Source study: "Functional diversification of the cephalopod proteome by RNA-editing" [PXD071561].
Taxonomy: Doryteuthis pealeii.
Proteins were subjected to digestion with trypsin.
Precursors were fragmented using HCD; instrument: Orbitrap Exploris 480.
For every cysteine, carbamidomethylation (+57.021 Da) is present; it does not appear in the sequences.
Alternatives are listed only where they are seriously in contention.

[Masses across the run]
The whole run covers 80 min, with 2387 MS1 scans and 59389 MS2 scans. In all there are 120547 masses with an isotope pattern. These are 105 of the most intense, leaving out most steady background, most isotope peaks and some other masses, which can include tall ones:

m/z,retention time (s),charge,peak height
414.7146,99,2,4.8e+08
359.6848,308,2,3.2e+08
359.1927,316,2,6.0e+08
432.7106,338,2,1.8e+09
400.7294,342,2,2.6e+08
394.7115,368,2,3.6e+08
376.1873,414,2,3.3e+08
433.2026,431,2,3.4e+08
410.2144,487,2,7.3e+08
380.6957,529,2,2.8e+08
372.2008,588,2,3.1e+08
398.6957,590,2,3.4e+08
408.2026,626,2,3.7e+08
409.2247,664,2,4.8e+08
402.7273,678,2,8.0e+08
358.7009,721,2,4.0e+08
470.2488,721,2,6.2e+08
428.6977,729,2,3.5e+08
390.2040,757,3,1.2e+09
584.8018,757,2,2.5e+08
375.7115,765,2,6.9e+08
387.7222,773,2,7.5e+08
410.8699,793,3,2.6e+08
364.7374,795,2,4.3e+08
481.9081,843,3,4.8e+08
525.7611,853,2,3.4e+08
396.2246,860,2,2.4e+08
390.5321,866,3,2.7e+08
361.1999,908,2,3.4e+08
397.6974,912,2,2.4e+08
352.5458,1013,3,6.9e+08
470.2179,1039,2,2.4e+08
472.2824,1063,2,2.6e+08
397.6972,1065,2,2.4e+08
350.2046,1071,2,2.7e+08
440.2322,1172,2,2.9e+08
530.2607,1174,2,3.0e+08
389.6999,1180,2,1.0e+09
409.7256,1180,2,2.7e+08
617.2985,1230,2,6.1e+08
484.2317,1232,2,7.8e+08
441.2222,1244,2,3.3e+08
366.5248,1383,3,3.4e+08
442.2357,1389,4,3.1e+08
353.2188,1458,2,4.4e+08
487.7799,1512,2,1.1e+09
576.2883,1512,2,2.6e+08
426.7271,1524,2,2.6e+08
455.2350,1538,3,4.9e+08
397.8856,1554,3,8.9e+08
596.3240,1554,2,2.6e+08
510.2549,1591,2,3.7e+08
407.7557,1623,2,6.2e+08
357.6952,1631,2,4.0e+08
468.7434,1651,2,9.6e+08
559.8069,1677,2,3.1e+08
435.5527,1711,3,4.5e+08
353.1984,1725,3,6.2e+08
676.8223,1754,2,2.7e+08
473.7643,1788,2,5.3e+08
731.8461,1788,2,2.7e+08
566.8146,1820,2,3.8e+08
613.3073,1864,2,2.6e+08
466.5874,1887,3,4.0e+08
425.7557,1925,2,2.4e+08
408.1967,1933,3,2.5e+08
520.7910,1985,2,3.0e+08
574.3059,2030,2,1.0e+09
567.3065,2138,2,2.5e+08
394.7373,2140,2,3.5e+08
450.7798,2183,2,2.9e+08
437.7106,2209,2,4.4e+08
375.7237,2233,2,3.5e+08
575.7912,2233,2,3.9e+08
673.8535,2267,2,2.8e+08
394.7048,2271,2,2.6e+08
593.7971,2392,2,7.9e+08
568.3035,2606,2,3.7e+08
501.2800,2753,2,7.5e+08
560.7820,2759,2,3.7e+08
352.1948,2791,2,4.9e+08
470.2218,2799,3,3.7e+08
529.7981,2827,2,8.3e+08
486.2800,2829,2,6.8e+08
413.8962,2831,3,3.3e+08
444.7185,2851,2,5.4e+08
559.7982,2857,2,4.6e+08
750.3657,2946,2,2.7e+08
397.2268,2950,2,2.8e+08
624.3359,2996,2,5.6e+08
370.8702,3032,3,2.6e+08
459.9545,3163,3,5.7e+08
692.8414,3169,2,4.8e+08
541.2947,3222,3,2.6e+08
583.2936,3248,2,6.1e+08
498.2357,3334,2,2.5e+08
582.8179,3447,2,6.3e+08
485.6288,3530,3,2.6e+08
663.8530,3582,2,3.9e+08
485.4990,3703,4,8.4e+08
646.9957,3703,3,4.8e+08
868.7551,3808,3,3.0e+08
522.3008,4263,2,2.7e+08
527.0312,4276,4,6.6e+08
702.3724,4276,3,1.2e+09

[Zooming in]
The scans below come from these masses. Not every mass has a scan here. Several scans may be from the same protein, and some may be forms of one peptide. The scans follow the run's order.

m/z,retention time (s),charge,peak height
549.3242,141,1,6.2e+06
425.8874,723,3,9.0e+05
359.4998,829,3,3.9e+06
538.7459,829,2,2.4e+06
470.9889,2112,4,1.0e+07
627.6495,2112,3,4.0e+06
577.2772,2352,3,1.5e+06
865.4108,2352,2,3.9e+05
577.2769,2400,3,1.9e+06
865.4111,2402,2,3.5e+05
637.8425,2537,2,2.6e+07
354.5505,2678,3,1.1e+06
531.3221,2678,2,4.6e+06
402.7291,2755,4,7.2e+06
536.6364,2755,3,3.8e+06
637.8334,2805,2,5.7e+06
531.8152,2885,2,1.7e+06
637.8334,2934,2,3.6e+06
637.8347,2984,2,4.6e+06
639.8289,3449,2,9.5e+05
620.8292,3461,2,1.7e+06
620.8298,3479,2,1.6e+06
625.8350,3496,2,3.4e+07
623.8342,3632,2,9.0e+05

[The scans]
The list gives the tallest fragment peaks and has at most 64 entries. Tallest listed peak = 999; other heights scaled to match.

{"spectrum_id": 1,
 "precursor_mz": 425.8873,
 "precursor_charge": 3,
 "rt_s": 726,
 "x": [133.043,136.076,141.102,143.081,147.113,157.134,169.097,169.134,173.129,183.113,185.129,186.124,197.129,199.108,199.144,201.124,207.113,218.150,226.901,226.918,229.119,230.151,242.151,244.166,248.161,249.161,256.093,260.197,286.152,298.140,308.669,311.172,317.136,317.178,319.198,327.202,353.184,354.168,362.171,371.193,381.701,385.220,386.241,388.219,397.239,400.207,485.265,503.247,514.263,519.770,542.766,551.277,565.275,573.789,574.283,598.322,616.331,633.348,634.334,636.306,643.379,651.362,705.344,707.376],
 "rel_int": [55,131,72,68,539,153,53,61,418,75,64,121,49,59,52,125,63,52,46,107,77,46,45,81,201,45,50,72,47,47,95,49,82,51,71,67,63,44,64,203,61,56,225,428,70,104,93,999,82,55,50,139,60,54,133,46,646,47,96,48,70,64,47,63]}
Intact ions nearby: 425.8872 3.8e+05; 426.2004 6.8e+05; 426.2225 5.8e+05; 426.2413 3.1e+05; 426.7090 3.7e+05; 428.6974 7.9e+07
Possible peptides: {"REVEERLGCK": "99%"}
Source protein: G protein-coupled receptor kinase (Q9N2R0, Doryteuthis pealeii)
What each peak is: 133.043: immonium C(cam), 147.113: y1, 286.152: b2, 308.669: y5-NH3++, 317.178: y5++, 381.701: y6++, 385.220: b3, 400.207: b6++, 485.265: b8++, 514.263: b4, 551.277: y9-H2O++, 565.275: b9++, 633.348: y5

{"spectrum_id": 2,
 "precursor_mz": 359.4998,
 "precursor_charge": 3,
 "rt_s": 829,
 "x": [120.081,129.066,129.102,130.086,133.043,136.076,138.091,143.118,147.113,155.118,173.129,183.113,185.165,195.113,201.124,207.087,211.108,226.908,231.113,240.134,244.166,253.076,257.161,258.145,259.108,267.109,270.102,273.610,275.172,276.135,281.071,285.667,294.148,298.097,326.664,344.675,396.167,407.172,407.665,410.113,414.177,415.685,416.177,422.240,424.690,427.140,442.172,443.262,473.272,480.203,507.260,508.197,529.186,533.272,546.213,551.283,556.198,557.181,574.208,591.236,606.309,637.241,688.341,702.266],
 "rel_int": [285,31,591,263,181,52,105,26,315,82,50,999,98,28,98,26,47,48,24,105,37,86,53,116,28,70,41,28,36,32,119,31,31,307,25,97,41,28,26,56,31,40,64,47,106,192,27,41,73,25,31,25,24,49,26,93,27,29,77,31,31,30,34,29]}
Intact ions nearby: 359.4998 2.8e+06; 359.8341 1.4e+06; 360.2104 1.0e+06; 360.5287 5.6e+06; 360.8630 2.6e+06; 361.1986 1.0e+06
Possible peptides: {"EVCHEFQK": "99%"}
Source protein: G protein-coupled receptor kinase (Q9N2R0, Doryteuthis pealeii)
What each peak is: 120.081: immonium F, 129.102: y1-H2O, 130.086: y1-NH3, 133.043: immonium C(cam), 138.091: y2++, 147.113: y1, 201.124: a2, 211.108: b2-H2O, 257.161: y2-H2O, 258.145: y2-NH3, 275.172: y2, 344.675: y5++, 396.167: int. HEF-H2O, 414.177: int. HEF, 415.685: y6-H2O++, 416.177: y6-NH3++, 422.240: y3, 424.690: y6++, 427.140: int. CHE, 508.197: b4-H2O, 533.272: y4-H2O, 551.283: y4, 574.208: int. CHEF, 637.241: b5-H2O, 688.341: y5

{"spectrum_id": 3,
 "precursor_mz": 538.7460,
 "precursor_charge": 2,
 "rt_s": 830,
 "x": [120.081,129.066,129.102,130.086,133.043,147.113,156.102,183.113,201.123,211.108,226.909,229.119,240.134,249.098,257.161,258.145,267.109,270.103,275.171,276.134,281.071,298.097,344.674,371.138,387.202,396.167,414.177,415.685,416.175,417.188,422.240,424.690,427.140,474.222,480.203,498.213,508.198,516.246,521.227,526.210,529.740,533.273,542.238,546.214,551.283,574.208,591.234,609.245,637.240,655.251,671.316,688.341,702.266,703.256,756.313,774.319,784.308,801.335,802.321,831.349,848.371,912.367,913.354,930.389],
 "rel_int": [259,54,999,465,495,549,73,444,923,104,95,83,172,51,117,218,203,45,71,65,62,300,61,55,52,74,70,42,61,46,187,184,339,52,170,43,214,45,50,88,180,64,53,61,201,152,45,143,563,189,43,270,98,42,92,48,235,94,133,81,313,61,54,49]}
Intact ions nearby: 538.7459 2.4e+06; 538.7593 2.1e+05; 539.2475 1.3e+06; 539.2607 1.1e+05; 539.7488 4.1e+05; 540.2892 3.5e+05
Same neutral mass as scan 2, at another charge and at about the same time. Recurring here: scan 2's y1, y2, y3, y4, y5, y5++ and y6++.
Possible peptides: {"EVCHEFQK": "99%"}
Source protein: G protein-coupled receptor kinase (Q9N2R0, Doryteuthis pealeii)
What each peak is: 120.081: immonium F, 129.102: y1-H2O, 130.086: y1-NH3, 133.043: immonium C(cam), 147.113: y1, 201.123: a2, 211.108: b2-H2O, 229.119: b2, 249.098: int. HE-H2O, 257.161: y2-H2O, 258.145: y2-NH3, 267.109: int. HE, 270.103: int. CH-CO, 275.171: y2, 276.134: int. FQ, 298.097: int. CH, 344.674: y5++, 371.138: b3-H2O, 396.167: int. HEF-H2O, 414.177: int. HEF, 415.685: y6-H2O++, 416.175: y6-NH3++, 422.240: y3, 424.690: y6++, 427.140: int. CHE, 474.222: y7++, 498.213: a4, 508.198: b4-H2O, 526.210: b4, 529.740: parent-H2O++, 533.273: y4-H2O, 542.238: int. HEFQ, 551.283: y4, 574.208: int. CHEF, 637.240: b5-H2O, 655.251: b5, 671.316: y5-NH3, 688.341: y5, 784.308: b6-H2O, 802.321: b6, 831.349: y6-NH3, 848.371: y6, 912.367: b7-H2O, 913.354: b7-NH3

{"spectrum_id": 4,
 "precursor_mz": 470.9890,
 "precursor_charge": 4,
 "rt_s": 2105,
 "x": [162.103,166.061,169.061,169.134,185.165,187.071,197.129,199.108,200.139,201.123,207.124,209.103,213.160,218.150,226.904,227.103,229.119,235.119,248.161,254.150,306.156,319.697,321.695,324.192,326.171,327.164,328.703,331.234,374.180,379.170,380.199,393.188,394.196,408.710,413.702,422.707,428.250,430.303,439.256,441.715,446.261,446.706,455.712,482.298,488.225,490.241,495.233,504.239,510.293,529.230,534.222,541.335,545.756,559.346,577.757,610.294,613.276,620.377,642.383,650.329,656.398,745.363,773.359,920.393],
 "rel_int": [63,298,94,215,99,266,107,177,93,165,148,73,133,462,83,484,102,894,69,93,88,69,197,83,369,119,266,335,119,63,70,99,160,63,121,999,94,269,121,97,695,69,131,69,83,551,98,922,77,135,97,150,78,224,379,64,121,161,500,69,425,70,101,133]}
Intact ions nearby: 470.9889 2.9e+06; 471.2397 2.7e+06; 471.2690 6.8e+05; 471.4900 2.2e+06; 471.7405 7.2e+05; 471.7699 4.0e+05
Possible peptides: {"PHASVGTHGYM[Oxidation]APEVLAK": "99%"}
Source protein: G protein-coupled receptor kinase (Q9N2R0, Doryteuthis pealeii)
What each peak is: 185.165: int. VL-CO, 199.108: int. PE-CO, 200.139: y2-H2O, 201.123: y2-NH3, 207.124: a2, 209.103: int. HA, 213.160: int. VL, 218.150: y2, 227.103: int. PE, 229.119: int. EV, 235.119: b2, 306.156: b3, 319.697: y6-H2O++, 326.171: int. PEV, 328.703: y6++, 331.234: y3, 393.188: b4, 394.196: b8++, 413.702: b9-H2O++, 422.707: b9++, 430.303: y4, 439.256: int. PEVL, 495.233: b10-H2O++, 504.239: b10++, 510.293: int. PEVLA, 541.335: y5-H2O, 559.346: y5, 577.757: b11++, 613.276: b12++, 650.329: b7, 656.398: y6

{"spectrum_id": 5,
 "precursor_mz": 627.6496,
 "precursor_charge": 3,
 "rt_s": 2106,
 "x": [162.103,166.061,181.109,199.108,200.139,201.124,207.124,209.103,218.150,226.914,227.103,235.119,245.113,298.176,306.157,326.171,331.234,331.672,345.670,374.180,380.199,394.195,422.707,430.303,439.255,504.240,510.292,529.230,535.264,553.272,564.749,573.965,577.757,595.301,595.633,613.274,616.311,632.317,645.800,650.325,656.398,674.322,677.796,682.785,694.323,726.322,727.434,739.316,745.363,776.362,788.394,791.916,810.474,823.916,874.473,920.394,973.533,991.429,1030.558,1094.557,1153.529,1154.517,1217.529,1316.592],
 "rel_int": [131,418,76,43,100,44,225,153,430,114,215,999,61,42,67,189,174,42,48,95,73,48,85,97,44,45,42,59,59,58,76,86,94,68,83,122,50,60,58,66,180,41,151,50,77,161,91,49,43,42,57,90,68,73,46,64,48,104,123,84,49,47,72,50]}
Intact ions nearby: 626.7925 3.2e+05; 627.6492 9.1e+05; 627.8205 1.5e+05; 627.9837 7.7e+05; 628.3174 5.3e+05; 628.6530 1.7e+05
The same neutral mass as scan 4, at another charge and at about the same time. Recurring here: scan 4's b9++, b10++, b11++, b12++, y2, y3, y4 and y6.
Possible peptides: {"PHASVGTHGYM[Oxidation]APEVLAK": "99%"}
Source protein: G protein-coupled receptor kinase (Q9N2R0, Doryteuthis pealeii)
What each peak is: 181.109: int. HA-CO, 199.108: int. PE-CO, 200.139: y2-H2O, 201.124: y2-NH3, 207.124: a2, 209.103: int. HA, 218.150: y2, 227.103: int. PE, 235.119: b2, 306.157: b3, 326.171: int. PEV, 331.234: y3, 394.195: b8++, 422.707: b9++, 430.303: y4, 439.255: int. PEVL, 504.240: b10++, 510.292: int. PEVLA, 577.757: b11++, 595.301: y17+++, 595.633: y17+++ 13C, 613.274: b12++, 616.311: y11++, 632.317: b7-H2O, 650.325: b7, 656.398: y6, 726.322: b14++, 727.434: y7, 788.394: y15++, 791.916: y16-CH4SO++, 810.474: y8-CH4SO, 823.916: y16++, 874.473: y8, 973.533: y9-CH4SO, 1030.558: y10-CH4SO, 1094.557: y10

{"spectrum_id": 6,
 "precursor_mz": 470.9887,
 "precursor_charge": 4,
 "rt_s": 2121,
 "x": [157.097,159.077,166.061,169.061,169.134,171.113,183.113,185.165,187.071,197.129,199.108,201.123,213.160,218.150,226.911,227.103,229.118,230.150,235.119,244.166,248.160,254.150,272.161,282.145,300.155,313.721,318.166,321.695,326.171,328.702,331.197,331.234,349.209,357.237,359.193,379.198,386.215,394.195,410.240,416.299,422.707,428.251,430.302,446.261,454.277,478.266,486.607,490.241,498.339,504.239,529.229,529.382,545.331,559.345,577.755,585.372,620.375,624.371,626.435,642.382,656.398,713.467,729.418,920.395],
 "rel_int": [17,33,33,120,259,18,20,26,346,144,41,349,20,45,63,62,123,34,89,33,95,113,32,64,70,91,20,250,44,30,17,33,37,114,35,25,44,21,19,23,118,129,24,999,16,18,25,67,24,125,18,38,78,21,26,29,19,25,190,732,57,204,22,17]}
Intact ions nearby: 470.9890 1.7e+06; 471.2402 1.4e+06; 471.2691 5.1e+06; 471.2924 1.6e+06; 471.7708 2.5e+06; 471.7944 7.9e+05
The same precursor as scan 4 and at about the same time. Shared peaks include scan 4's b10++, b11++, y2, y3, y4, y5, y6 and y6++.
Possible peptides: {"PHASVGTHGYM[Oxidation]APEVLAK": "99%"}
Source protein: G protein-coupled receptor kinase (Q9N2R0, Doryteuthis pealeii)
What each peak is: 201.123: y2-NH3, 218.150: y2, 235.119: b2, 328.702: y6++, 331.234: y3, 394.195: b8++, 422.707: b9++, 430.302: y4, 504.239: b10++, 559.345: y5, 577.755: b11++, 656.398: y6

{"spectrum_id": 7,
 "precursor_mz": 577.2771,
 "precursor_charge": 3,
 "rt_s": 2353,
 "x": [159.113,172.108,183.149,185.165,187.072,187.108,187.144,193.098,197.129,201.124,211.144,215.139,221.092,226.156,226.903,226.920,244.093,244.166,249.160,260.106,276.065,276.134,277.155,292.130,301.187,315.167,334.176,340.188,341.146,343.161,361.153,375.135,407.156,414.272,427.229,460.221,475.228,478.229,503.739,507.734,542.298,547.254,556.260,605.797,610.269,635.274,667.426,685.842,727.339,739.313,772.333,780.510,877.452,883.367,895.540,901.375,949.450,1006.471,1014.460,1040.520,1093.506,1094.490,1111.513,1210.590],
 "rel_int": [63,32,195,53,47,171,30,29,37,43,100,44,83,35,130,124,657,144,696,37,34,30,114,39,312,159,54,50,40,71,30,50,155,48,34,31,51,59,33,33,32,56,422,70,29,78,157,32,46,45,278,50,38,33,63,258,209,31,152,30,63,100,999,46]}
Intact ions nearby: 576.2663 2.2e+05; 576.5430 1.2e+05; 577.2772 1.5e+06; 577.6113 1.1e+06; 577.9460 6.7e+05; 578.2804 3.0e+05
Possible peptides: {"LYGADVPIEHRNSN[Deamidated]GS": "85%", "LYGADVPIEHRN[Deamidated]SNGS": "15%"}
Localization is not certain.
Source protein: G protein-coupled receptor kinase (Q9N2R0, Doryteuthis pealeii)
What each peak is, assuming the first: 183.149: int. PI-CO, 187.072: int. AD, 193.098: int. YG-CO, 197.129: int. VP, 211.144: int. PI, 221.092: int. YG, 244.093: int. GAD, 249.160: a2, 277.155: b2, 292.130: int. YGA, 334.176: b3, 340.188: int. PIE, 343.161: int. GADV, 407.156: int. YGAD, 507.734: y9++, 547.254: y10-H2O++, 556.260: y10++, 605.797: y11++, 635.274: y6, 727.339: y14++, 772.333: y7, 883.367: y8-H2O, 901.375: y8, 1014.460: y9, 1093.506: y10-H2O, 1094.490: y10-NH3, 1111.513: y10, 1210.590: y11

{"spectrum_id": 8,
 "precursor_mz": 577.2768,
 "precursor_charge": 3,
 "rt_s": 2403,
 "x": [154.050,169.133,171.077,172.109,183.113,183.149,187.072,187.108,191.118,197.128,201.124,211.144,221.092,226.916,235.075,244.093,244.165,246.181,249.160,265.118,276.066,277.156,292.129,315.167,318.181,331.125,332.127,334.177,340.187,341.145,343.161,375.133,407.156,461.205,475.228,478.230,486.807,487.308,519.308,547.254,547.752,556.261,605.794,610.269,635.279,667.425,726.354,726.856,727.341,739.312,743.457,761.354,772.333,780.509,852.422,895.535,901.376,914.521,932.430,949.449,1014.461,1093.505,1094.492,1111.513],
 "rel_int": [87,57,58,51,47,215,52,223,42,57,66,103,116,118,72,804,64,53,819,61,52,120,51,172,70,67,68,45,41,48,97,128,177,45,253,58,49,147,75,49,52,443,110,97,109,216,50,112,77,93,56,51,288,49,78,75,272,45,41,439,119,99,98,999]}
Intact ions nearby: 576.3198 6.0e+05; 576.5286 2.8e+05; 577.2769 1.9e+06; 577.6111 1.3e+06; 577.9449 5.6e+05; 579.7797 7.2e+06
Same precursor as scan 7. Recurring here: scan 7's y6, y7, y8, y9, y10, y10++, y11++ and y14++.
Possible peptides: {"LYGADVPIEHRNSN[Deamidated]GS": "90%"}
Source protein: G protein-coupled receptor kinase (Q9N2R0, Doryteuthis pealeii)
What each peak is: 169.133: int. VP-CO, 183.149: int. PI-CO, 187.072: int. AD, 197.128: int. VP, 211.144: int. PI, 221.092: int. YG, 244.093: int. GAD, 249.160: a2, 277.156: b2, 292.129: int. YGA, 334.177: b3, 340.187: int. PIE, 343.161: int. GADV, 407.156: int. YGAD, 547.254: y10-H2O++, 547.752: y10-NH3++, 556.261: y10++, 605.794: y11++, 635.279: y6, 727.341: y14++, 772.333: y7, 901.376: y8, 1014.461: y9, 1093.505: y10-H2O, 1094.492: y10-NH3, 1111.513: y10

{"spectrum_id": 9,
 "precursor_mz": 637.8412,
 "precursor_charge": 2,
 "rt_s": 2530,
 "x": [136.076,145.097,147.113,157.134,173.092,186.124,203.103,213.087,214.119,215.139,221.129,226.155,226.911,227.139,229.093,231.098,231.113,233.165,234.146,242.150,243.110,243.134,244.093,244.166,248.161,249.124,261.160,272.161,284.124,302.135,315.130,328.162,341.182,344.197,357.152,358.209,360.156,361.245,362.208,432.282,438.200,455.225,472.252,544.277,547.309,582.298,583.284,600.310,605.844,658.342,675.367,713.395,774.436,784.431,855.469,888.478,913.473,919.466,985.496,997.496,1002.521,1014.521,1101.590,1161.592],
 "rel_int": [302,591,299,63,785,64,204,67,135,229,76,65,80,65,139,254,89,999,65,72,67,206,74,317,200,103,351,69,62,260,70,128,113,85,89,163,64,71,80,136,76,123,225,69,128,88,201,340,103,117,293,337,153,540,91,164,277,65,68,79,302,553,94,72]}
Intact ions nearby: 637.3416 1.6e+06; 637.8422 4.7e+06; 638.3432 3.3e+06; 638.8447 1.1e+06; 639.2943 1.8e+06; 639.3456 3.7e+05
Possible peptides: {"TAVNNVQDALTK picked at isotope +1": "99%"}
Source protein: G protein-coupled receptor kinase (Q9N2R0, Doryteuthis pealeii)
What each peak is: 145.097: a2, 147.113: y1, 173.092: b2, 244.166: a3, 248.161: y2, 272.161: b3, 315.130: int. QDA, 328.162: int. VNN, 361.245: y3, 432.282: y4, 547.309: y5, 658.342: y6-NH3, 675.367: y6, 774.436: y7, 888.478: y8, 985.496: y9-NH3, 1002.521: y9, 1101.590: y10

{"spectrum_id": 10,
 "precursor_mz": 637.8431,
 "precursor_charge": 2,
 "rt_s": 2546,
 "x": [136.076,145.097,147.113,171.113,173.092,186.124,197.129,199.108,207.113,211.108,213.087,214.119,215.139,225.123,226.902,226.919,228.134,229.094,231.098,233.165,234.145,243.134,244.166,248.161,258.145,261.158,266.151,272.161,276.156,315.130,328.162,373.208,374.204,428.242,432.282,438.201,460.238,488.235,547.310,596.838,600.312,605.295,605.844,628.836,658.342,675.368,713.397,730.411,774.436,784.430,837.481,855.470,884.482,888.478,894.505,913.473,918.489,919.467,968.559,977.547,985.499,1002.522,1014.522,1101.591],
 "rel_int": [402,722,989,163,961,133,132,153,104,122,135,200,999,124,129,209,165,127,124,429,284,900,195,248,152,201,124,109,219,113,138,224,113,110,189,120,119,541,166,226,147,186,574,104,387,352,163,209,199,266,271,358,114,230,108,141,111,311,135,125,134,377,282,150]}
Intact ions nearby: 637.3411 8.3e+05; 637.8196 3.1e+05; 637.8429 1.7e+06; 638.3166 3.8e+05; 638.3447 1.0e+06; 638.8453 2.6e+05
Possible peptides: {"TAVNNVQDALTK picked at isotope +1": "99%"}
Source protein: G protein-coupled receptor kinase (Q9N2R0, Doryteuthis pealeii)
What each peak is: 145.097: a2, 147.113: y1, 173.092: b2, 244.166: a3, 248.161: y2, 272.161: b3, 315.130: int. QDA, 328.162: int. VNN, 432.282: y4, 547.310: y5, 658.342: y6-NH3, 675.368: y6, 774.436: y7, 888.478: y8, 985.499: y9-NH3, 1002.522: y9, 1101.591: y10

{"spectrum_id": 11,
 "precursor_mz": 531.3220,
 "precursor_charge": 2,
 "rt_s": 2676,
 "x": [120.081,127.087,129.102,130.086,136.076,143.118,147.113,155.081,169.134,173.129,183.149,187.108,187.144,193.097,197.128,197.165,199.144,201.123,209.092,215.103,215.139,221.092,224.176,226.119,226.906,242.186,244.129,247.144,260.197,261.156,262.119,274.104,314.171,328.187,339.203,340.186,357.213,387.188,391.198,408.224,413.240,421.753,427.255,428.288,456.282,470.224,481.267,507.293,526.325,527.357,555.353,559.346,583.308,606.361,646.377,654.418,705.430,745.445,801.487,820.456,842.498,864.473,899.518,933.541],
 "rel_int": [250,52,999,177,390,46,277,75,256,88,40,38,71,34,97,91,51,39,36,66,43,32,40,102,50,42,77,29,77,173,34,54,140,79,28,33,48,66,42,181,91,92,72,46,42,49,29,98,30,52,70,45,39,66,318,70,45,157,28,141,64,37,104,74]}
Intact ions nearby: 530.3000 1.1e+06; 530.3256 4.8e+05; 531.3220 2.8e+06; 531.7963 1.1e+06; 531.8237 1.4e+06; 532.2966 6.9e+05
Possible peptides: {"KLDVVVFNK": "99%"}
Source protein: G protein-coupled receptor kinase (Q9N2R0, Doryteuthis pealeii)
What each peak is: 120.081: immonium F, 129.102: y1-H2O, 130.086: y1-NH3, 147.113: y1, 224.176: b2-H2O, 242.186: b2, 244.129: y2-NH3, 261.156: y2, 314.171: int. DVV, 328.187: int. LDV, 339.203: b3-H2O, 340.186: b3-NH3, 357.213: b3, 391.198: y3-NH3, 408.224: y3, 413.240: int. DVVV, 427.255: int. LDVV, 428.288: a4, 456.282: b4, 507.293: y4, 527.357: a5, 555.353: b5, 606.361: y5, 654.418: b6, 705.430: y6, 801.487: b7, 820.456: y7, 933.541: y8
Likely co-fragmented peptide: YGPVSGEIIK, charge 2, m/z 531.80; its peaks: 221.092: b2, 260.197: y2, 559.346: y5, 646.377: y6, 745.445: y7, 842.498: y8, 899.518: y9

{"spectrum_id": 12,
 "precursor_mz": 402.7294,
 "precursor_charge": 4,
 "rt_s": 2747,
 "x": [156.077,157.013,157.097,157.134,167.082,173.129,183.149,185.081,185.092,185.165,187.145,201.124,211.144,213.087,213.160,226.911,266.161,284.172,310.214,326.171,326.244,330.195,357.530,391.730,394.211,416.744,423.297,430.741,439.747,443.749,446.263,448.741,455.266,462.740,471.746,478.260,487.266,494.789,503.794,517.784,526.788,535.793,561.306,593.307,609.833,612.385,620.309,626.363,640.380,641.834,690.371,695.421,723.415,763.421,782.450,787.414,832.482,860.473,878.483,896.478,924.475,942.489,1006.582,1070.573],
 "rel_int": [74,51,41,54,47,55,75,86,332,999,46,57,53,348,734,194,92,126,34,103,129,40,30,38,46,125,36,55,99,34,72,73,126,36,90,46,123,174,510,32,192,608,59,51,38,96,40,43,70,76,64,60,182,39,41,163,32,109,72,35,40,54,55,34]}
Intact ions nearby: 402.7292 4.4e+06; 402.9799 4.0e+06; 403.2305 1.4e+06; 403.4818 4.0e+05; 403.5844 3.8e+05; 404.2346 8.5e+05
Possible peptides: {"IVLPDPSIRSVM[Oxidation]HK": "99%"}
Source protein: G protein-coupled receptor kinase (Q9N2R0, Doryteuthis pealeii)
What each peak is: 157.097: int. PS-CO, 167.082: int. PS-H2O, 173.129: int. SI-CO, 183.149: int. LP-CO, 185.092: int. PS, 185.165: a2, 201.124: int. SI, 211.144: int. LP, 213.087: int. PD, 213.160: b2, 266.161: y2-H2O, 284.172: y2, 310.214: int. VLP, 326.171: int. LPD, 326.244: b3, 357.530: y9+++, 423.297: b4, 443.749: y7++, 455.266: y8-CH4SO++, 478.260: y8-H2O++, 487.266: y8++, 503.794: y9-CH4SO++, 526.788: y9-H2O++, 535.793: y9++, 561.306: y10-CH4SO++, 593.307: y10++, 609.833: y11-CH4SO++, 640.380: int. PSIRSV, 641.834: y11++, 1006.582: y9-CH4SO, 1070.573: y9

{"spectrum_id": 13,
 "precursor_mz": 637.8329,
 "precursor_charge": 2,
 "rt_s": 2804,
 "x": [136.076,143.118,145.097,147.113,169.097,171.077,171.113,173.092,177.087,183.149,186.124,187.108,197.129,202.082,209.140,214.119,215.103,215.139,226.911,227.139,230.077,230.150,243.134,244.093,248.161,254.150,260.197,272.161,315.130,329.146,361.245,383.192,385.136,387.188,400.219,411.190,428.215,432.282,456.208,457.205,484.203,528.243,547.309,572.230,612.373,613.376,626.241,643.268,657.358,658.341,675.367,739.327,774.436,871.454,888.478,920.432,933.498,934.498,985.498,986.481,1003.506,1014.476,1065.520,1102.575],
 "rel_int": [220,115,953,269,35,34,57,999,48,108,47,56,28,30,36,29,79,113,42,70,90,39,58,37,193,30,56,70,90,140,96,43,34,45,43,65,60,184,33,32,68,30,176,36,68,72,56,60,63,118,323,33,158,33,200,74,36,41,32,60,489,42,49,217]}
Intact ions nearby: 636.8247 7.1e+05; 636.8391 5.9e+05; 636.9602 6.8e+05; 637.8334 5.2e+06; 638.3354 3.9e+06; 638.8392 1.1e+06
Possible peptides: {"TAVN[Deamidated]NVQDALTK": "99%"}
Source protein: G protein-coupled receptor kinase (Q9N2R0, Doryteuthis pealeii)
What each peak is: 143.118: int. AV-CO, 145.097: a2, 147.113: y1, 171.113: int. AV, 173.092: b2, 186.124: int. NV-CO, 187.108: int. VN[Deamidated]-CO, 197.129: int. LT-H2O, 202.082: int. N[Deamidated]N-CO, 214.119: int. NV, 215.103: int. VN[Deamidated], 215.139: int. LT, 230.077: int. N[Deamidated]N, 230.150: y2-H2O, 244.093: int. QD, 248.161: y2, 254.150: b3-H2O, 272.161: b3, 315.130: int. QDA, 329.146: int. VN[Deamidated]N, 361.245: y3, 387.188: b4, 428.215: int. VN[Deamidated]NV, 432.282: y4, 457.205: int. N[Deamidated]NVQ, 484.203: b5-NH3, 547.309: y5, 657.358: y6-H2O, 658.341: y6-NH3, 675.367: y6, 774.436: y7, 871.454: y8-NH3, 888.478: y8, 985.498: y9-H2O, 986.481: y9-NH3, 1003.506: y9, 1102.575: y10

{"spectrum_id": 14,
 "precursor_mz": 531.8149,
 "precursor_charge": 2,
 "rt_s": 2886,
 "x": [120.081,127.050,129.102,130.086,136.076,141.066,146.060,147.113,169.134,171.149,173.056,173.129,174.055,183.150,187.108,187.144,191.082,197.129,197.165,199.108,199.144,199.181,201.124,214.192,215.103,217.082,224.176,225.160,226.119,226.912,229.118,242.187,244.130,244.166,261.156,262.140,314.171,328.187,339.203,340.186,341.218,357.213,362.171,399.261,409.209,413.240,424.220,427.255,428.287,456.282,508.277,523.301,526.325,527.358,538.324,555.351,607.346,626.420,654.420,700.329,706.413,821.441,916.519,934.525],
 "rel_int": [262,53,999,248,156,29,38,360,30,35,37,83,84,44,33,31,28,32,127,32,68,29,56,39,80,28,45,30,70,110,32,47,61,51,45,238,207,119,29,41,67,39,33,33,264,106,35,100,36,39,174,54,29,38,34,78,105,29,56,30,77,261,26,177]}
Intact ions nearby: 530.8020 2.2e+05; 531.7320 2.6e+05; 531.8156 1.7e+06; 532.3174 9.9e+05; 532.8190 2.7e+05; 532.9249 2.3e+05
Compared with scan 11, the neutral mass is about 0.99 Da heavier. Recurring here: scan 11's b2, b3, b4, b5, b6 and y1. Moved by the same mass: scan 11's y2 to 262.140, y3 to 409.209, y4 to 508.277, y5 to 607.346, y6 to 706.413.
Possible peptides: {"KLDVVVFN[Deamidated]K": "99%"}
Source protein: G protein-coupled receptor kinase (Q9N2R0, Doryteuthis pealeii)
What each peak is: 120.081: immonium F, 129.102: y1-H2O, 130.086: y1-NH3, 147.113: y1, 171.149: int. VV-CO, 187.108: int. DV-CO, 199.144: int. VV, 201.124: int. LD-CO, 214.192: a2, 215.103: int. DV, 224.176: b2-H2O, 225.160: b2-NH3, 229.118: int. LD, 242.187: b2, 244.130: y2-H2O, 262.140: y2, 314.171: int. DVV, 328.187: int. LDV, 339.203: b3-H2O, 340.186: b3-NH3, 357.213: b3, 362.171: int. VFN[Deamidated], 409.209: y3, 413.240: int. DVVV, 427.255: int. LDVV, 428.287: a4, 456.282: b4, 508.277: y4, 523.301: parent-NH3++, 527.358: a5, 538.324: b5-NH3, 555.351: b5, 607.346: y5, 626.420: a6, 654.420: b6, 706.413: y6, 821.441: y7, 916.519: b8, 934.525: y8

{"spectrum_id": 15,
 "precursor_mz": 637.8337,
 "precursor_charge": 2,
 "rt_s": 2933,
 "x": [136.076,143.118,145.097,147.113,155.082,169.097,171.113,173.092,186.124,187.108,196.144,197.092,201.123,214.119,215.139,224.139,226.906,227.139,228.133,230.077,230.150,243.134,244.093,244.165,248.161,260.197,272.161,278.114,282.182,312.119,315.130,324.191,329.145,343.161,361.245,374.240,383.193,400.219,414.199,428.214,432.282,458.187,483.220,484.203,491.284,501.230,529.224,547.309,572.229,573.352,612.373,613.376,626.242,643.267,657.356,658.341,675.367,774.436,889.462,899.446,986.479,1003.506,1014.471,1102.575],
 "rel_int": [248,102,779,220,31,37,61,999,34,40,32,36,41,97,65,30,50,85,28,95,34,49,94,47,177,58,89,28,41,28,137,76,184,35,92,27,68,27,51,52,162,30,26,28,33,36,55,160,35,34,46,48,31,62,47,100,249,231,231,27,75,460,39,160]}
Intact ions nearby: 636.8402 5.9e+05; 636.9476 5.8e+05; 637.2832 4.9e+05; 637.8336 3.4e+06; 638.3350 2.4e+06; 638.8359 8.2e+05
Same precursor as scan 13, but 2 min later. A modification may sit on another residue here, which would move the fragments between the two sites. Recurring here: scan 13's y2, y3, y4, y5, y6, y7, y9 and y10.
Possible peptides: {"TAVNN[Deamidated]VQDALTK": "98%"}
Source protein: G protein-coupled receptor kinase (Q9N2R0, Doryteuthis pealeii)
What each peak is: 143.118: int. AV-CO, 145.097: a2, 147.113: y1, 155.082: b2-H2O, 171.113: int. AV, 173.092: b2, 186.124: int. VN-CO, 214.119: int. VN, 215.139: int. LT, 228.133: int. VQ, 230.077: int. NN[Deamidated], 230.150: y2-H2O, 244.093: int. QD, 244.165: a3, 248.161: y2, 272.161: b3, 315.130: int. QDA, 329.145: int. VNN[Deamidated], 343.161: int. N[Deamidated]VQ, 361.245: y3, 414.199: int. VQDA, 428.214: int. VNN[Deamidated]V, 432.282: y4, 458.187: int. N[Deamidated]VQD, 483.220: b5-H2O, 484.203: b5-NH3, 501.230: b5, 547.309: y5, 657.356: y6-H2O, 658.341: y6-NH3, 675.367: y6, 774.436: y7, 889.462: y8, 986.479: y9-NH3, 1003.506: y9, 1102.575: y10

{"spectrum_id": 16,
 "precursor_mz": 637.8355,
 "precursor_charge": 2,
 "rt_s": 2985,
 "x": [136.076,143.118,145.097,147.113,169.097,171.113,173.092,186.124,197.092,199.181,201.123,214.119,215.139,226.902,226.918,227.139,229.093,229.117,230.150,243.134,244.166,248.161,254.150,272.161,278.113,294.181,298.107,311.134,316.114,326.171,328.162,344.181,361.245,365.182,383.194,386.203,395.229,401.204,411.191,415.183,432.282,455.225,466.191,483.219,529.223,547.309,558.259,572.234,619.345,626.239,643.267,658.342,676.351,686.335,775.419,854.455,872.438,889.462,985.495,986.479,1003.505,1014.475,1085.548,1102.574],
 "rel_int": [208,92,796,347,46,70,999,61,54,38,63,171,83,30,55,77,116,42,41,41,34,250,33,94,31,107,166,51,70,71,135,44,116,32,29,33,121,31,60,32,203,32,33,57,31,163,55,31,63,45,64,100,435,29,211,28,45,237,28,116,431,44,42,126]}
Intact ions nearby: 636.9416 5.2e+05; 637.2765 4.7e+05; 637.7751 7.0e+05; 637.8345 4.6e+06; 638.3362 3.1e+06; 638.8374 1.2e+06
The same precursor as scan 15. A modification may sit on another residue here, which would move the fragments between the two sites. The peaks in common include scan 15's y1, y2, y3, y4, y5, y8, y9 and y10.
Possible peptides: {"TAVNNVQ[Deamidated]DALTK": "99%"}
Source protein: G protein-coupled receptor kinase (Q9N2R0, Doryteuthis pealeii)
What each peak is: 143.118: int. AV-CO, 145.097: a2, 147.113: y1, 171.113: int. AV, 173.092: b2, 186.124: int. VN-CO, 201.123: int. VQ[Deamidated]-CO, 214.119: int. VN, 215.139: int. LT, 229.093: int. NN, 229.117: int. VQ[Deamidated], 230.150: y2-H2O, 244.166: a3, 248.161: y2, 254.150: b3-H2O, 272.161: b3, 316.114: int. Q[Deamidated]DA, 328.162: int. VNN, 361.245: y3, 386.203: b4, 401.204: int. DALT, 415.183: int. VQ[Deamidated]DA, 432.282: y4, 483.219: b5-NH3, 547.309: y5, 658.342: y6-H2O, 676.351: y6, 775.419: y7, 872.438: y8-NH3, 889.462: y8, 985.495: y9-H2O, 986.479: y9-NH3, 1003.505: y9, 1085.548: y10-NH3, 1102.574: y10

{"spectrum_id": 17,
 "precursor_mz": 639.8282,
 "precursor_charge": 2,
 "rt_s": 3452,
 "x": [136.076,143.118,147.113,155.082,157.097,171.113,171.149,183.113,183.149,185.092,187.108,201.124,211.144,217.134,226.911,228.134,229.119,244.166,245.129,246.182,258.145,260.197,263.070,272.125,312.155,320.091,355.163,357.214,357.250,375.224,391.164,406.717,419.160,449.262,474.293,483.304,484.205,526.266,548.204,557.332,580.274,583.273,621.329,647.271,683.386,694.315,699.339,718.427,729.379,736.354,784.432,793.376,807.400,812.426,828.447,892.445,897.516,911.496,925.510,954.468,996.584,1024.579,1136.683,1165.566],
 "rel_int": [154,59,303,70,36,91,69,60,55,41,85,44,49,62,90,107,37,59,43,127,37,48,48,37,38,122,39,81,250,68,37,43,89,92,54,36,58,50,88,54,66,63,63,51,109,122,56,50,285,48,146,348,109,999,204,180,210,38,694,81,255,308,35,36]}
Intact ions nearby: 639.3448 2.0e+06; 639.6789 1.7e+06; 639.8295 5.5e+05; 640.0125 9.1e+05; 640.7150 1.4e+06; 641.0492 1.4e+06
Possible peptides: {"LGGPFLNSW[Dioxidation]QK": "40%"}
Source protein: G protein-coupled receptor kinase (Q9N2R0, Doryteuthis pealeii), if the peptide is right
What each peak is: 143.118: a2, 147.113: y1, 171.113: b2, 228.134: b3, 258.145: y2-NH3, 526.266: y8++, 580.274: y4, 694.315: y5, 807.400: y6, 954.468: y7, 1165.566: y10

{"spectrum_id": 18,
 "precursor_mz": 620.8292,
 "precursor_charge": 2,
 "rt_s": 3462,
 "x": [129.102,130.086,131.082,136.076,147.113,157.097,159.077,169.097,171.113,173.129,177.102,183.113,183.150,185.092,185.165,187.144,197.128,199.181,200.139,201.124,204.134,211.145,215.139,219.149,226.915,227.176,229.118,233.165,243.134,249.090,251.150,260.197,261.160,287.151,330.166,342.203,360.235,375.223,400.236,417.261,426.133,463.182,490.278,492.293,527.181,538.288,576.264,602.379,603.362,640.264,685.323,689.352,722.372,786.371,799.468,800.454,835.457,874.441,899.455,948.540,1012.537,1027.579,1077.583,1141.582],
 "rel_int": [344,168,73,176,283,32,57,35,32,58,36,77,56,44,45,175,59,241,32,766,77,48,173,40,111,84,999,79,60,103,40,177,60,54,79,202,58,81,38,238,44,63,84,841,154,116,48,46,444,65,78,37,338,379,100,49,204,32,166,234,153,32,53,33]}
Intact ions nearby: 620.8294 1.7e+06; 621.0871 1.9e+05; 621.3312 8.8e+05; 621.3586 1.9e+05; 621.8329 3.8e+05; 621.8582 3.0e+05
Possible peptides: {"VELITM[Oxidation]YDLK": "99%"}
Source protein: G protein-coupled receptor kinase (Q9N2R0, Doryteuthis pealeii)
What each peak is: 129.102: y1-H2O, 130.086: y1-NH3, 136.076: immonium Y, 147.113: y1, 187.144: int. IT-CO, 197.128: int. IT-H2O, 199.181: int. LI-CO, 201.124: a2, 215.139: int. IT, 227.176: int. LI, 229.118: b2, 243.134: int. EL, 249.090: int. TM[Oxidation], 260.197: y2, 342.203: b3, 375.223: y3, 426.133: int. M[Oxidation]YD, 527.181: int. TM[Oxidation]YD, 538.288: y4, 685.323: y5, 722.372: y6-CH4SO, 786.371: y6, 835.457: y7-CH4SO, 899.455: y7, 948.540: y8-CH4SO, 1012.537: y8, 1077.583: y9-CH4SO, 1141.582: y9

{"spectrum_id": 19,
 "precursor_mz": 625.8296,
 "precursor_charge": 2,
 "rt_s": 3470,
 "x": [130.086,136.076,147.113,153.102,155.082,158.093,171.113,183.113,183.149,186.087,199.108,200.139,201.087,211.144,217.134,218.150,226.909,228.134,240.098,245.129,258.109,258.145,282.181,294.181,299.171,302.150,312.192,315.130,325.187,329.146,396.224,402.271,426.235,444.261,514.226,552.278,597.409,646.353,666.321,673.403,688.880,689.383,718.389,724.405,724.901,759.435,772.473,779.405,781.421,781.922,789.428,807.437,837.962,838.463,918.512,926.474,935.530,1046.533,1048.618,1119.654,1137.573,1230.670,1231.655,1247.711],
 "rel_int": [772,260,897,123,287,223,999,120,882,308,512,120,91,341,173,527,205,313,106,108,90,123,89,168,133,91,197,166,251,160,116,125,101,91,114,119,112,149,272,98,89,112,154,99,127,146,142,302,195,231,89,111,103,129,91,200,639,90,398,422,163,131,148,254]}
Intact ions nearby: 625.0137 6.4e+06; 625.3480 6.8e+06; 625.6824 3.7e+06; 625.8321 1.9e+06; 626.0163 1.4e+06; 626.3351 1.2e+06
Possible peptides: {"LGGPFLNSW[Trp->Kynurenin]QK": "90%"}
Source protein: G protein-coupled receptor kinase (Q9N2R0, Doryteuthis pealeii)
What each peak is: 130.086: y1-NH3, 147.113: y1, 153.102: b2-H2O, 171.113: b2, 200.139: a3, 228.134: b3, 258.145: y2-NH3, 302.150: int. GPF, 325.187: b4, 552.278: y4, 666.321: y5, 779.405: y6, 926.474: y7, 1137.573: y10

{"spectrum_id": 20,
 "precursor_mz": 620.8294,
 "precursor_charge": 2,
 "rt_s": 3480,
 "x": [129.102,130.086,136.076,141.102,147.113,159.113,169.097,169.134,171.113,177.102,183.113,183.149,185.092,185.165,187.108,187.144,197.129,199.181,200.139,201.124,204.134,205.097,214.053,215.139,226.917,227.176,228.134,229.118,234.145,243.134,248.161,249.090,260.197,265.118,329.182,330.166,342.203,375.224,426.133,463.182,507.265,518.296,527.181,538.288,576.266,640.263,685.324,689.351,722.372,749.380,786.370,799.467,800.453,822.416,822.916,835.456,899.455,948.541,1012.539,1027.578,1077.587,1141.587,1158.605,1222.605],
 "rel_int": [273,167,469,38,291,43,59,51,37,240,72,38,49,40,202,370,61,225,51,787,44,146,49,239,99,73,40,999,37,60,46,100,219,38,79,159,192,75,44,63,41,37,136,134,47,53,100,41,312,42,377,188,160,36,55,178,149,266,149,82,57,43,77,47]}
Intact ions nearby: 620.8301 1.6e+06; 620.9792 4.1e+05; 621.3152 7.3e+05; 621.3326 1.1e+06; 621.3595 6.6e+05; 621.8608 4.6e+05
The same precursor as scan 18 and at about the same time. The peaks in common include that scan's y2, y3, y4, y5, y6, y7, y8 and y9.
Possible peptides: {"VELITM[Oxidation]YDLK": "99%"}
Source protein: G protein-coupled receptor kinase (Q9N2R0, Doryteuthis pealeii)
What each peak is: 129.102: y1-H2O, 130.086: y1-NH3, 136.076: immonium Y, 147.113: y1, 187.144: int. IT-CO, 197.129: int. IT-H2O, 199.181: int. LI-CO, 201.124: a2, 215.139: int. IT, 227.176: int. LI, 229.118: b2, 243.134: int. EL, 249.090: int. TM[Oxidation], 260.197: y2, 342.203: b3, 375.224: y3, 426.133: int. M[Oxidation]YD, 527.181: int. TM[Oxidation]YD, 538.288: y4, 685.324: y5, 722.372: y6-CH4SO, 786.370: y6, 835.456: y7-CH4SO, 899.455: y7, 948.541: y8-CH4SO, 1012.539: y8, 1077.587: y9-CH4SO, 1141.587: y9

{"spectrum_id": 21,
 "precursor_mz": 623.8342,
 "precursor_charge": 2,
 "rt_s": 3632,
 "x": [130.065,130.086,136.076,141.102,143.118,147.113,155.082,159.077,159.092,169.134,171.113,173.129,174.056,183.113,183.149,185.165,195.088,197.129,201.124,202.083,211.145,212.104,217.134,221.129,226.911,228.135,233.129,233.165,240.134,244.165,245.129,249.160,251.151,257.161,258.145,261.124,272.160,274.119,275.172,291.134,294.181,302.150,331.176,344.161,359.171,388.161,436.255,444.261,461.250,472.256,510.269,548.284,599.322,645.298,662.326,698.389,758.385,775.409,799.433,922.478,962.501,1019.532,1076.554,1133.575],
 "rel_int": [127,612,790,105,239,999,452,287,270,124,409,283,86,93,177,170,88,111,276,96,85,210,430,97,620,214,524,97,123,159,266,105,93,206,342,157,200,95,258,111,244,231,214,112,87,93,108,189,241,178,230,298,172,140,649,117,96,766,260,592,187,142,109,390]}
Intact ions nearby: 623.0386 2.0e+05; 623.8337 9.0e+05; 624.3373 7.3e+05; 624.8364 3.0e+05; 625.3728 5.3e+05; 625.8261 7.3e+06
Relative to scan 19, the neutral mass is about 3.99 Da lighter. Shared peaks include that scan's b2, b3 and y1. Shifted by that mass: that scan's y4 to 548.284, y5 to 662.326, y6 to 775.409, y7 to 922.478, y10 to 1133.575.
Possible peptides: {"LGGPFLNSWQK": "99%"}
Source protein: G protein-coupled receptor kinase (Q9N2R0, Doryteuthis pealeii)
What each peak is: 130.086: y1-NH3, 143.118: a2, 147.113: y1, 155.082: int. GP, 159.092: immonium W, 171.113: b2, 202.083: int. NS, 212.104: int. GGP, 217.134: int. PF-CO, 228.135: b3, 245.129: int. PF, 257.161: y2-H2O, 258.145: y2-NH3, 274.119: int. SW, 275.172: y2, 302.150: int. GPF, 359.171: int. GGPF, 388.161: int. NSW, 444.261: a5, 461.250: y3, 472.256: b5, 510.269: y8++, 548.284: y4, 645.298: y5-NH3, 662.326: y5, 758.385: y6-NH3, 775.409: y6, 922.478: y7, 1019.532: y8, 1076.554: y9, 1133.575: y10

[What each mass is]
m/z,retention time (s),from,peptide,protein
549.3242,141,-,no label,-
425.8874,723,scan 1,REVEERLGCK,G protein-coupled receptor kinase (Q9N2R0)
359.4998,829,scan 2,EVCHEFQK,G protein-coupled receptor kinase (Q9N2R0)
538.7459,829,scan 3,EVCHEFQK,G protein-coupled receptor kinase (Q9N2R0)
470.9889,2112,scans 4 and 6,PHASVGTHGYM[Oxidation]APEVLAK,G protein-coupled receptor kinase (Q9N2R0)
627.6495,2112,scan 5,PHASVGTHGYM[Oxidation]APEVLAK,G protein-coupled receptor kinase (Q9N2R0)
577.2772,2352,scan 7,LYGADVPIEHRNSN[Deamidated]GS (site uncertain),G protein-coupled receptor kinase (Q9N2R0)
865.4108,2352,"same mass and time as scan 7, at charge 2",LYGADVPIEHRNSN[Deamidated]GS (site uncertain),G protein-coupled receptor kinase (Q9N2R0)
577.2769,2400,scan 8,LYGADVPIEHRNSN[Deamidated]GS,G protein-coupled receptor kinase (Q9N2R0)
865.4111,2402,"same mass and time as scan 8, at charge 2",LYGADVPIEHRNSN[Deamidated]GS,G protein-coupled receptor kinase (Q9N2R0)
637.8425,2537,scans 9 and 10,TAVNNVQDALTK picked at isotope +1,G protein-coupled receptor kinase (Q9N2R0)
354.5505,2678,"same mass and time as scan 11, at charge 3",KLDVVVFNK,G protein-coupled receptor kinase (Q9N2R0)
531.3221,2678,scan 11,KLDVVVFNK,G protein-coupled receptor kinase (Q9N2R0)
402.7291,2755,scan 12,IVLPDPSIRSVM[Oxidation]HK,G protein-coupled receptor kinase (Q9N2R0)
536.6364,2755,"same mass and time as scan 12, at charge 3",IVLPDPSIRSVM[Oxidation]HK,G protein-coupled receptor kinase (Q9N2R0)
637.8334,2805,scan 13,TAVN[Deamidated]NVQDALTK,G protein-coupled receptor kinase (Q9N2R0)
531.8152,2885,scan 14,KLDVVVFN[Deamidated]K,G protein-coupled receptor kinase (Q9N2R0)
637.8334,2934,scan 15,TAVNN[Deamidated]VQDALTK,G protein-coupled receptor kinase (Q9N2R0)
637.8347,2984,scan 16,TAVNNVQ[Deamidated]DALTK,G protein-coupled receptor kinase (Q9N2R0)
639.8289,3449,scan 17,LGGPFLNSW[Dioxidation]QK (only a guess),"G protein-coupled receptor kinase (Q9N2R0), if the peptide is right"
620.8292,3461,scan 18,VELITM[Oxidation]YDLK,G protein-coupled receptor kinase (Q9N2R0)
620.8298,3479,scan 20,VELITM[Oxidation]YDLK,G protein-coupled receptor kinase (Q9N2R0)
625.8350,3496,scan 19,LGGPFLNSW[Trp->Kynurenin]QK,G protein-coupled receptor kinase (Q9N2R0)
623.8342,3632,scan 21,LGGPFLNSWQK,G protein-coupled receptor kinase (Q9N2R0)

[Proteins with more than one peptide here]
- Scans 1, 2, 3, 4, 5, 6, 7, 8, 9, 10, 11, 12, 13, 14, 15, 16, 18, 19, 20 and 21: 9 peptides of G protein-coupled receptor kinase (Q9N2R0, Doryteuthis pealeii). These scans cover residues 32-45, 127-138, 144-152, 351-368, 435-444, 565-575, 601-618 and 674-689 of its 689 residues. Scan 17 may belong here too.